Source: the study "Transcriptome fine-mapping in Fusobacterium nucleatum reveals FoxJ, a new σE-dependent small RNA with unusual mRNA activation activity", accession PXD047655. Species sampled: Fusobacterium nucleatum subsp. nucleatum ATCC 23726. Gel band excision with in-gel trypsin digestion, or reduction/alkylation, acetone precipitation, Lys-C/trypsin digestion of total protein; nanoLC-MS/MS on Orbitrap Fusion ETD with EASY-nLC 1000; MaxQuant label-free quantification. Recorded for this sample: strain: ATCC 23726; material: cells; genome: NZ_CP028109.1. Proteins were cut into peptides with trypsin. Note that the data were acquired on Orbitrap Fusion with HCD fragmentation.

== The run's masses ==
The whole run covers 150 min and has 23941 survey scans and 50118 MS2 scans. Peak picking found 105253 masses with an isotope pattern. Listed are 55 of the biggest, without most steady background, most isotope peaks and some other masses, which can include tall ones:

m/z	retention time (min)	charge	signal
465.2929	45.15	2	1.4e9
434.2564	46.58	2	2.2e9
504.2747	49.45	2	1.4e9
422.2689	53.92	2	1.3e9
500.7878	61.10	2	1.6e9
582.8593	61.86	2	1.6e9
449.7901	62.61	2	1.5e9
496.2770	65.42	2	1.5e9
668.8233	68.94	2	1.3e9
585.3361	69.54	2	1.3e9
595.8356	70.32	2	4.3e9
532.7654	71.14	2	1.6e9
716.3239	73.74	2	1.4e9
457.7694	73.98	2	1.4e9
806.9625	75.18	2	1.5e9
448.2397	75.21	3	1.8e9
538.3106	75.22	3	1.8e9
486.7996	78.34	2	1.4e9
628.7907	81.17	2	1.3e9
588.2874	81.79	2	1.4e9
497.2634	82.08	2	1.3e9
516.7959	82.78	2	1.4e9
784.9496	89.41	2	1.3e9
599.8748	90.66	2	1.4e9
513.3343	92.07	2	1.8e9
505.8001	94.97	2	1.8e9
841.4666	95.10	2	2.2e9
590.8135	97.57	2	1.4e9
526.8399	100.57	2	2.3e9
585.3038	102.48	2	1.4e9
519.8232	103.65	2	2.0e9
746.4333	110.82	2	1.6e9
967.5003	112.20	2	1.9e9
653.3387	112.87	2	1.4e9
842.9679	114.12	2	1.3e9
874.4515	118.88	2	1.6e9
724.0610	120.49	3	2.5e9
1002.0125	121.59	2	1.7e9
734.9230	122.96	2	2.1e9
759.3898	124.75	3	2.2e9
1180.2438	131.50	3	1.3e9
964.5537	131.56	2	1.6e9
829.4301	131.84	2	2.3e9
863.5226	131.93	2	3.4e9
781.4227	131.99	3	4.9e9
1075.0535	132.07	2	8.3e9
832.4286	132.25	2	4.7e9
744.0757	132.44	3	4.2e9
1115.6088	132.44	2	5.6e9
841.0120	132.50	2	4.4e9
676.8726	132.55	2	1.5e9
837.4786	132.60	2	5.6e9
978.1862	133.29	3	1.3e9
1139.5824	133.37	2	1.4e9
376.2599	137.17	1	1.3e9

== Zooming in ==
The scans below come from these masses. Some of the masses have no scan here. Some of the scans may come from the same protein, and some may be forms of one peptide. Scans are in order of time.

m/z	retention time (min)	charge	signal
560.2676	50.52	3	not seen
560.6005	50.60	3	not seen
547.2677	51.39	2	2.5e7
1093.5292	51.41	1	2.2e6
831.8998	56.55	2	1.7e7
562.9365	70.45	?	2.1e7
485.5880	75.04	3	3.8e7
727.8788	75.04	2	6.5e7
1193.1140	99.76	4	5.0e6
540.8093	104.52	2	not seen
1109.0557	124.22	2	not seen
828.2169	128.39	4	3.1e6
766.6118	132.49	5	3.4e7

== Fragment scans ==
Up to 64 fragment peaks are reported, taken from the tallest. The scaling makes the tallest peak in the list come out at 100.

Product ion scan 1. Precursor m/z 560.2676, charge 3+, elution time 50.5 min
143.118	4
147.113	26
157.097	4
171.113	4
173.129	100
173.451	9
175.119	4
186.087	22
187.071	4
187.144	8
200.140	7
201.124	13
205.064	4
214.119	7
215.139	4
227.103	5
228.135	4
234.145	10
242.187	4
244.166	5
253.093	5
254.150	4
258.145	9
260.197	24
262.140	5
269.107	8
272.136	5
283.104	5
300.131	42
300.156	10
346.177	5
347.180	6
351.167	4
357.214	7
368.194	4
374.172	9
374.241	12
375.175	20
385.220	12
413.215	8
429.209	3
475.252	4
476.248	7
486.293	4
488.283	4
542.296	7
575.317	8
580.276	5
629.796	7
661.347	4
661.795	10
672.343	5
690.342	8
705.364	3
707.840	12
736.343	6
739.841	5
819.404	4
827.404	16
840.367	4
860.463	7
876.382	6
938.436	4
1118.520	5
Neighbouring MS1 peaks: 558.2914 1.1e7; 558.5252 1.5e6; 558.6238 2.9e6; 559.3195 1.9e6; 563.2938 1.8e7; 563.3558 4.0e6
Peptide call: SIGVGM(+15.99)YQHDVNQSK
How sure: 99%
Not ruled out: none found
Source protein: Tex-like protein N-terminal domain protein (HMPREF0397_1448, D5RE13)
Fragment annotation: [(147.113, "y1"), (173.129, "a2"), (201.124, "b2"), (214.119, "int. GVG"), (234.145, "y2"), (258.145, "b3"), (357.214, "b4"), (429.209, "int. VNQS"), (476.248, "y4"), (575.317, "y5"), (629.796, "y11-CH4SO++"), (661.795, "y11++"), (690.342, "y6"), (707.840, "y13-CH4SO++"), (739.841, "y13++"), (827.404, "y7"), (938.436, "y8-NH3"), (1118.520, "y9")]

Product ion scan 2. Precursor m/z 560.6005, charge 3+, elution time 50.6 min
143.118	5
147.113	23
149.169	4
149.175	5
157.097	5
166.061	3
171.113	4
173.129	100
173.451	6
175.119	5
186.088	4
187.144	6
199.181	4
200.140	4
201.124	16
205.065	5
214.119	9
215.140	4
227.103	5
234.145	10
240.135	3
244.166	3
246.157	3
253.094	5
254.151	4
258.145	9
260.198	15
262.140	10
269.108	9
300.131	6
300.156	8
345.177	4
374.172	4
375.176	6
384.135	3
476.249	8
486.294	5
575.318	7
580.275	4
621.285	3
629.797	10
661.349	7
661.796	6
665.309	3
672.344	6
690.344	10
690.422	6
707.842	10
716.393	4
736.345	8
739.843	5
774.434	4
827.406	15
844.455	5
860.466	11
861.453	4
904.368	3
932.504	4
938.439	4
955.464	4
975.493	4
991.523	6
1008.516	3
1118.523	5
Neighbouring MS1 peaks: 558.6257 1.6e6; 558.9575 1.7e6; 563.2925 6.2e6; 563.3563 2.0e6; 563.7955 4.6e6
Peptide call: SIGVGM(+15.99)YQHDVNQSK with an M+1 precursor
How sure: 99%
Not ruled out: none found
Source protein: Tex-like protein N-terminal domain protein (HMPREF0397_1448, D5RE13)
Fragment annotation: [(143.118, "int. IG-CO"), (147.113, "y1"), (157.097, "int. GV"), (171.113, "int. IG"), (173.129, "a2"), (201.124, "b2"), (205.065, "int. GM(+15.99)"), (214.119, "int. VN"), (234.145, "y2"), (240.135, "b3-H2O"), (253.094, "int. HD"), (258.145, "b3"), (345.177, "y3-NH3"), (476.249, "y4"), (575.318, "y5"), (629.797, "y11-CH4SO++"), (661.796, "y11++"), (690.344, "y6"), (707.842, "y13-CH4SO++"), (739.843, "y13++"), (827.406, "y7"), (938.439, "y8-NH3"), (955.464, "y8"), (1118.523, "y9")]

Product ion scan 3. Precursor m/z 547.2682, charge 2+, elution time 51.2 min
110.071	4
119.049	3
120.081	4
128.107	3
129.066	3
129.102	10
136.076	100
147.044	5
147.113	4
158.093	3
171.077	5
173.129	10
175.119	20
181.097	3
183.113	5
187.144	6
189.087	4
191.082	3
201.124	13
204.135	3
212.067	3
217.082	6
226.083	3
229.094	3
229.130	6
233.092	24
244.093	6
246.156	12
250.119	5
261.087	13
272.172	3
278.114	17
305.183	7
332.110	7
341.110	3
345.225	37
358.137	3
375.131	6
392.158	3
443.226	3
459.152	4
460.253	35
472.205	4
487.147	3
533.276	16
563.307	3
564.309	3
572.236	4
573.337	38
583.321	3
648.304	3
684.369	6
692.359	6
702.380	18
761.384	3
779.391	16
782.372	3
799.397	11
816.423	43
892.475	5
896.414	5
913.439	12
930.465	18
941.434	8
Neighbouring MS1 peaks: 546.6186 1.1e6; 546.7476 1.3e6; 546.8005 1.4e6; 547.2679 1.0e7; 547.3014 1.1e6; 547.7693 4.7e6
Peptide call: YNNELDVAR
How sure: 99%
Not ruled out: none found
Source protein: Tex-like protein N-terminal domain protein (HMPREF0397_1448, D5RE13)
Fragment annotation: [(136.076, "Y immonium"), (158.093, "y1-NH3"), (175.119, "y1"), (226.083, "int. NE-H2O"), (229.094, "int. NN"), (229.130, "y2-NH3"), (244.093, "int. NE"), (246.156, "y2"), (250.119, "a2"), (261.087, "b2-NH3"), (278.114, "b2"), (345.225, "y3"), (358.137, "int. NNE"), (375.131, "b3-NH3"), (392.158, "b3"), (443.226, "y4-NH3"), (460.253, "y4"), (472.205, "int. NELD"), (573.337, "y5"), (684.369, "y6-H2O"), (702.380, "y6"), (799.397, "y7-NH3"), (816.423, "y7"), (913.439, "y8-NH3"), (930.465, "y8")]

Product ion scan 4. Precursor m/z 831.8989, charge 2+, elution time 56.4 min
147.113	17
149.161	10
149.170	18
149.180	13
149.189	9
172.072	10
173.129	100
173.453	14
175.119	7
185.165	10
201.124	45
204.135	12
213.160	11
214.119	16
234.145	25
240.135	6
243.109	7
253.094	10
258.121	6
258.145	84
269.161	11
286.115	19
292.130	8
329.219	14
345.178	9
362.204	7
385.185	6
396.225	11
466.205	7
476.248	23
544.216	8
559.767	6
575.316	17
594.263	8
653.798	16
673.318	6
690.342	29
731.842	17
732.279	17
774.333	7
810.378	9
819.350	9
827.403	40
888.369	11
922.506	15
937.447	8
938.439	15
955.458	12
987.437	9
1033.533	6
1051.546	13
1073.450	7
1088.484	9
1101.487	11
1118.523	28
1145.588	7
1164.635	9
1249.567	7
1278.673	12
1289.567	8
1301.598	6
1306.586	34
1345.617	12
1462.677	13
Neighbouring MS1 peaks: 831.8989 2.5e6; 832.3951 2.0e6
Against scan 1, the neutral mass is about 16.00 Da lighter. Shared peaks include scan 1's b3, y1, y2, y4, y5, y6, y7 and y9. Moved by the same mass, divided by the ion's charge: that scan's y11++ to 653.798, y13++ to 731.842.
Peptide call: SIGVGMYQHDVNQSK
How sure: 99%
Not ruled out: none found
Source protein: Tex-like protein N-terminal domain protein (HMPREF0397_1448, D5RE13)
Fragment annotation: [(147.113, "y1"), (173.129, "a2"), (201.124, "b2"), (214.119, "int. VN"), (234.145, "y2"), (240.135, "b3-H2O"), (243.109, "int. NQ"), (253.094, "int. HD"), (258.145, "b3"), (292.130, "int. YQ"), (345.178, "y3-NH3"), (362.204, "y3"), (396.225, "b5-H2O"), (466.205, "int. HDVN"), (476.248, "y4"), (544.216, "int. YQHD"), (559.767, "y9++"), (575.316, "y5"), (653.798, "y11++"), (673.318, "y6-NH3"), (690.342, "y6"), (731.842, "y13++"), (810.378, "y7-NH3"), (827.403, "y7"), (937.447, "y8-H2O"), (938.439, "y8-NH3"), (955.458, "y8"), (1088.484, "b10"), (1118.523, "y9"), (1249.567, "y10"), (1289.567, "y11-NH3"), (1301.598, "b12"), (1306.586, "y11"), (1462.677, "y13")]

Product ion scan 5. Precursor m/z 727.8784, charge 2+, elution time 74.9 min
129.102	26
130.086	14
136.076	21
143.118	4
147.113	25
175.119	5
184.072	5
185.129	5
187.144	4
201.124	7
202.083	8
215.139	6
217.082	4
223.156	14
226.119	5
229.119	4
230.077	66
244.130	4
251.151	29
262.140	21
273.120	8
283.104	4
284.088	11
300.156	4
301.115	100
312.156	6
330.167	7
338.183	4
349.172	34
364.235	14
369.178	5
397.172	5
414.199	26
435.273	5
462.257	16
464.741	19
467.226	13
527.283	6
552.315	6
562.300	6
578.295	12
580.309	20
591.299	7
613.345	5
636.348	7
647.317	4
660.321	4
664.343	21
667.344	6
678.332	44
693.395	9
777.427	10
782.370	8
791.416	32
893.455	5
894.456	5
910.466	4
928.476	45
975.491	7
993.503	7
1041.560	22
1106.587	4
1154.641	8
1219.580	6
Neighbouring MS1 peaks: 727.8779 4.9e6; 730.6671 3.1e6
Peptide call: NDALLHISEISDK
How sure: 99%
Not ruled out: none found
Source protein: Tex-like protein N-terminal domain protein (HMPREF0397_1448, D5RE13)
Fragment annotation: [(129.102, "y1-H2O"), (130.086, "y1-NH3"), (147.113, "y1"), (185.129, "int. AL"), (201.124, "int. IS"), (202.083, "a2"), (217.082, "int. SE"), (223.156, "int. LH-CO"), (230.077, "b2"), (244.130, "y2-H2O"), (251.151, "int. LH"), (262.140, "y2"), (273.120, "a3"), (283.104, "b3-H2O"), (284.088, "b3-NH3"), (300.156, "int. DAL"), (301.115, "b3"), (312.156, "int. ISE-H2O"), (330.167, "int. ISE"), (338.183, "int. HIS"), (349.172, "y3"), (364.235, "int. LLH"), (397.172, "b4-NH3"), (414.199, "b4"), (435.273, "int. ALLH"), (462.257, "y4"), (464.741, "y8++"), (467.226, "int. HISE"), (527.283, "b5"), (591.299, "y5"), (613.345, "y11++"), (636.348, "a6"), (647.317, "b6-NH3"), (660.321, "y6-H2O"), (664.343, "b6"), (678.332, "y6"), (777.427, "b7"), (791.416, "y7"), (910.466, "y8-H2O"), (928.476, "y8"), (975.491, "b9-H2O"), (993.503, "b9"), (1041.560, "y9"), (1106.587, "b10"), (1154.641, "y10")]

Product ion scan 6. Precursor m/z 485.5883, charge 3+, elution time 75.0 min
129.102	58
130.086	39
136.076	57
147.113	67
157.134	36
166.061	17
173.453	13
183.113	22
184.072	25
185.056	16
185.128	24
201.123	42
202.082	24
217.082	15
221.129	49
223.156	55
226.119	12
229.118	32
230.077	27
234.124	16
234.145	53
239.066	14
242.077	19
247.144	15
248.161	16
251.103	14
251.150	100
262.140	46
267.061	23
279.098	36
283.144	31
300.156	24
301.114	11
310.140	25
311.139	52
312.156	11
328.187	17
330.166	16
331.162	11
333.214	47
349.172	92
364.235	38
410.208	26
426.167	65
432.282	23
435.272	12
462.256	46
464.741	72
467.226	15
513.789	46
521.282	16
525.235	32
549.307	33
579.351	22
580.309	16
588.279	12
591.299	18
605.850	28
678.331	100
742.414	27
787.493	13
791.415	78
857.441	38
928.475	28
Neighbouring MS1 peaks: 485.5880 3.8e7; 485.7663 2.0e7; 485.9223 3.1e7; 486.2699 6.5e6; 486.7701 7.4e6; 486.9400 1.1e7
The same neutral mass as scan 5, at another charge and at about the same time. Shared peaks include that scan's y2, y3, y4, y5, y6, y7, y8 and y8++.
Peptide call: NDALLHISEISDK
How sure: 99%
Not ruled out: none found
Source protein: Tex-like protein N-terminal domain protein (HMPREF0397_1448, D5RE13)
Fragment annotation: [(129.102, "y1-H2O"), (130.086, "y1-NH3"), (147.113, "y1"), (202.082, "a2"), (230.077, "b2"), (262.140, "y2"), (300.156, "int. DAL"), (301.114, "b3"), (312.156, "int. ISE-H2O"), (330.166, "int. ISE"), (331.162, "y3-H2O"), (349.172, "y3"), (364.235, "int. LLH"), (435.272, "int. ALLH"), (462.256, "y4"), (464.741, "y8++"), (467.226, "int. HISE"), (521.282, "y9++"), (591.299, "y5"), (678.331, "y6"), (791.415, "y7"), (928.475, "y8")]
Likely co-fragmented peptide: IDYFVVSK, charge 2, m/z 485.77; its peaks: b2 229.118, y2 234.145, y3 333.214, y4 432.282, y5 579.351, y6 742.414, y7 857.441

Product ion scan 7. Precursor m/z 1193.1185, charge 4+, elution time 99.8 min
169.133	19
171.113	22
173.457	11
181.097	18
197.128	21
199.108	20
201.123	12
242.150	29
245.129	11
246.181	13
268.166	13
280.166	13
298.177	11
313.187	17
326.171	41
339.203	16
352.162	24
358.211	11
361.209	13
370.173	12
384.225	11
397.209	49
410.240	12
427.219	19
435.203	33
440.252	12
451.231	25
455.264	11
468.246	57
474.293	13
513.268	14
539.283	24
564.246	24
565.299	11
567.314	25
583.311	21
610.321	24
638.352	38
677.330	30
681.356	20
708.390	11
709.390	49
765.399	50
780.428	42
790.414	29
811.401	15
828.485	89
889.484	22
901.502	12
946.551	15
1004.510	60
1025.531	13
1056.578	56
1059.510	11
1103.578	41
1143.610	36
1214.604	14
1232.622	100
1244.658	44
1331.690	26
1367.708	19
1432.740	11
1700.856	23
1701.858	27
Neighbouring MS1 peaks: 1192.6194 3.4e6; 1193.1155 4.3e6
Peptide call: unidentified

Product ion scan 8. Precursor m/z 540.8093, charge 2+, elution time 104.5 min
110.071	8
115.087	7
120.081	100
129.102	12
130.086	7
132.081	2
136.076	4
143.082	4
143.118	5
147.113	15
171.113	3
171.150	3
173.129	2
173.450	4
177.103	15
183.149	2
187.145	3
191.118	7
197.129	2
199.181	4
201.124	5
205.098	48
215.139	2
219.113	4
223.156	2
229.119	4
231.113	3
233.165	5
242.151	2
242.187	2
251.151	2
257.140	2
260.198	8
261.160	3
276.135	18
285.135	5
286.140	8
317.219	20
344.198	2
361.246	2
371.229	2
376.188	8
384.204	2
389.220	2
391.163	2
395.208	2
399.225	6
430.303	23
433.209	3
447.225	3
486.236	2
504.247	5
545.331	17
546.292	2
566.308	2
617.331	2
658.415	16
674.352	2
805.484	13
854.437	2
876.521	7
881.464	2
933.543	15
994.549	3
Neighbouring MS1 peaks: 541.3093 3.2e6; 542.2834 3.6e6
Peptide call: FGAFIDIGLK
How sure: 99%
Not ruled out: none found
Source protein: Tex-like protein N-terminal domain protein (HMPREF0397_1448, D5RE13)
Fragment annotation: [(120.081, "F immonium"), (129.102, "y1-H2O"), (130.086, "y1-NH3"), (143.118, "int. IG-CO"), (147.113, "y1"), (171.113, "int. IG"), (177.103, "a2"), (191.118, "int. AF-CO"), (201.124, "int. ID-CO"), (205.098, "b2"), (219.113, "int. AF"), (229.119, "int. ID"), (233.165, "int. FI-CO"), (242.187, "y2-H2O"), (260.198, "y2"), (261.160, "int. FI"), (276.135, "b3"), (286.140, "int. DIG"), (317.219, "y3"), (376.188, "int. FID"), (389.220, "int. GAFI"), (399.225, "int. IDIG"), (430.303, "y4"), (447.225, "int. AFID"), (545.331, "y5"), (658.415, "y6"), (805.484, "y7"), (876.521, "y8"), (933.543, "y9")]

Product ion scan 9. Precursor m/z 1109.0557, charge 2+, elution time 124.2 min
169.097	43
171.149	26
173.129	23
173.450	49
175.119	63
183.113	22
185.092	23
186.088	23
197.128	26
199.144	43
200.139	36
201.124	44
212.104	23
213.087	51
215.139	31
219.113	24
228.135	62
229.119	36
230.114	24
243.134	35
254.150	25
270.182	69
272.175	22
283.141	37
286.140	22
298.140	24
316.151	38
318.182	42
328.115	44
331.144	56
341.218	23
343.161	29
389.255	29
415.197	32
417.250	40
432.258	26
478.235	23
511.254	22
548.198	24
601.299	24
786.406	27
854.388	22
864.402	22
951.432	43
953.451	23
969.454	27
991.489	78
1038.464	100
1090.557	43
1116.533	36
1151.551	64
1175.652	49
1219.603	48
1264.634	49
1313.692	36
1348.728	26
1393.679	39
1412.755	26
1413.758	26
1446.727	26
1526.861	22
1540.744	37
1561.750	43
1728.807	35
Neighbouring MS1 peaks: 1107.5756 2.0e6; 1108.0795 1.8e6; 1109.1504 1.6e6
Peptide call: SDILNIDNLEVGMELEGTVR
How sure: 90%
Not ruled out: none found
Source protein: Tex-like protein N-terminal domain protein (HMPREF0397_1448, D5RE13)
Fragment annotation: [(175.119, "y1"), (298.140, "b3-H2O"), (316.151, "b3"), (432.258, "y4"), (601.299, "y11-H2O++"), (786.406, "y7-NH3"), (991.489, "y9"), (1090.557, "y10"), (1219.603, "y11"), (1446.727, "y13"), (1561.750, "y14")]

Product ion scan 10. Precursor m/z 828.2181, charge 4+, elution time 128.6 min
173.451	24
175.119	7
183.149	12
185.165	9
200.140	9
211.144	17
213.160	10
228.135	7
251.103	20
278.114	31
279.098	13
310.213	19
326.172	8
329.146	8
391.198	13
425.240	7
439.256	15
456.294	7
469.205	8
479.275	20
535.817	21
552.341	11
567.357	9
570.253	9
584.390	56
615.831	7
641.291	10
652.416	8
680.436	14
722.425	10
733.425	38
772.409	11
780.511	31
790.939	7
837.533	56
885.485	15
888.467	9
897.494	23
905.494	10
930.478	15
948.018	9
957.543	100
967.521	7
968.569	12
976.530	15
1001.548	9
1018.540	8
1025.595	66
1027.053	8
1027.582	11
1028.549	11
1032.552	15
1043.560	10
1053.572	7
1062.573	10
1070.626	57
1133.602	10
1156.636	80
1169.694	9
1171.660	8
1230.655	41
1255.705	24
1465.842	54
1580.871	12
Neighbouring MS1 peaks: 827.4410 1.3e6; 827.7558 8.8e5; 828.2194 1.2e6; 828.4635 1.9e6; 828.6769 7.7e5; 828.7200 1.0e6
Peptide call: YNLKPLVEIVATGTGGVDPLIMGMGPVPAIRK with an M+3 precursor
How sure: 90%
Not ruled out: none found
Source protein: a variant or close relative of Acetyl-CoA C-acetyltransferase (atoB, D5RE94)
Fragment annotation: [(183.149, "int. PL-CO"), (185.165, "int. LV-CO"), (200.140, "y3-NH3++"), (211.144, "int. PL"), (213.160, "int. LV"), (228.135, "int. NL"), (278.114, "b2"), (310.213, "int. PLV"), (326.172, "int. DPL"), (329.146, "int. GGVD"), (391.198, "b3"), (425.240, "int. VDPL"), (439.256, "int. PLVE"), (479.275, "b8++"), (535.817, "b9++"), (552.341, "int. PLVEI"), (567.357, "y5-NH3"), (584.390, "y5"), (780.511, "y7"), (837.533, "y8"), (905.494, "b18-H2O++"), (957.543, "b8"), (968.569, "y9"), (1025.595, "y10"), (1070.626, "b9"), (1156.636, "y11"), (1169.694, "b10"), (1580.871, "b31++")]

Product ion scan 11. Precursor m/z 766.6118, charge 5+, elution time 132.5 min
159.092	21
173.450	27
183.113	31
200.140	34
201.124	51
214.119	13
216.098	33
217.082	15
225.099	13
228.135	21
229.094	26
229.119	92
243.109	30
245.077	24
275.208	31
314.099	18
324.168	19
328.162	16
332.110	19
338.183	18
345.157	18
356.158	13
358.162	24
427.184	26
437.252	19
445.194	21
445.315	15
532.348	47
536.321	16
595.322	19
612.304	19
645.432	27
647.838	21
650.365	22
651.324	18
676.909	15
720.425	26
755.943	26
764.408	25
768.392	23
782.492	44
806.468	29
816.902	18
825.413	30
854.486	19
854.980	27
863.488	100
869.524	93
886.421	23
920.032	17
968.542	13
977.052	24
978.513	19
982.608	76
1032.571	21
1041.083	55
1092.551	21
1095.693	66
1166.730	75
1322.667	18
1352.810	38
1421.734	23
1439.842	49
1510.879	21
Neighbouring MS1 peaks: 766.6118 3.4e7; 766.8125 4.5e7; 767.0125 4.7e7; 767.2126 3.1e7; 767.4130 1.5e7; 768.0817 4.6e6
Peptide call: LDESLDNVISHVVNNVGANINTASWALLSHISGIKK
How sure: 99%
Not ruled out: none found
Source protein: Tex-like protein N-terminal domain protein (HMPREF0397_1448, D5RE13)
Fragment annotation: [(159.092, "W immonium"), (200.140, "int. NI-CO"), (201.124, "a2"), (214.119, "int. NV"), (216.098, "int. NT"), (217.082, "int. ES"), (225.099, "int. SH"), (228.135, "int. NI"), (229.094, "int. NN"), (229.119, "b2"), (243.109, "int. GAN"), (245.077, "int. DE"), (275.208, "y2"), (314.099, "int. DES-H2O"), (324.168, "int. SHV"), (328.162, "int. VNN"), (332.110, "int. DES"), (338.183, "int. ISH"), (345.157, "int. ASW"), (358.162, "b3"), (427.184, "b4-H2O"), (437.252, "int. VISH"), (445.194, "b4"), (445.315, "y4"), (532.348, "y5"), (612.304, "b11++"), (645.432, "y6"), (676.909, "y12++"), (720.425, "y13++"), (755.943, "y14++"), (768.392, "b14++"), (782.492, "y7"), (806.468, "y15++"), (816.902, "b15-NH3++"), (825.413, "b15++"), (854.486, "y16-H2O++"), (854.980, "y16-NH3++"), (863.488, "y16++"), (869.524, "y8"), (886.421, "b8"), (920.032, "y17++"), (968.542, "y18-NH3++"), (977.052, "y18++"), (982.608, "y9"), (1032.571, "y20-NH3++"), (1041.083, "y20++"), (1095.693, "y10"), (1166.730, "y11"), (1322.667, "b12"), (1352.810, "y12"), (1421.734, "b13"), (1439.842, "y13"), (1510.879, "y14")]

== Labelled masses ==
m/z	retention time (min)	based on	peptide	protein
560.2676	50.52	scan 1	SIGVGM(+15.99)YQHDVNQSK	Tex-like protein N-terminal domain protein (D5RE13)
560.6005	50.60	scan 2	SIGVGM(+15.99)YQHDVNQSK with an M+1 precursor	Tex-like protein N-terminal domain protein (D5RE13)
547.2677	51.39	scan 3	YNNELDVAR	Tex-like protein N-terminal domain protein (D5RE13)
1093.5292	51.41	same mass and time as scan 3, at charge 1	YNNELDVAR	Tex-like protein N-terminal domain protein (D5RE13)
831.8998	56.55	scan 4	SIGVGMYQHDVNQSK	Tex-like protein N-terminal domain protein (D5RE13)
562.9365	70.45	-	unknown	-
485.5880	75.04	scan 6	NDALLHISEISDK	Tex-like protein N-terminal domain protein (D5RE13)
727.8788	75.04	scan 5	NDALLHISEISDK	Tex-like protein N-terminal domain protein (D5RE13)
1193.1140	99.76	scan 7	unknown	-
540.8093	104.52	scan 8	FGAFIDIGLK	Tex-like protein N-terminal domain protein (D5RE13)
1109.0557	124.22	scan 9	SDILNIDNLEVGMELEGTVR	Tex-like protein N-terminal domain protein (D5RE13)
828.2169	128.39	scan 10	YNLKPLVEIVATGTGGVDPLIMGMGPVPAIRK with an M+3 precursor	a variant or close relative of atoB
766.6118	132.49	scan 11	LDESLDNVISHVVNNVGANINTASWALLSHISGIKK	Tex-like protein N-terminal domain protein (D5RE13)

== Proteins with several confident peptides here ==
- Scans 1, 2, 3, 4, 5, 6, 8, 9 and 11: 6 peptides of Tex-like protein N-terminal domain protein (HMPREF0397_1448, D5RE13). These scans cover residues 458-508, 584-592, 639-658 and 663-685 of its 722 residues.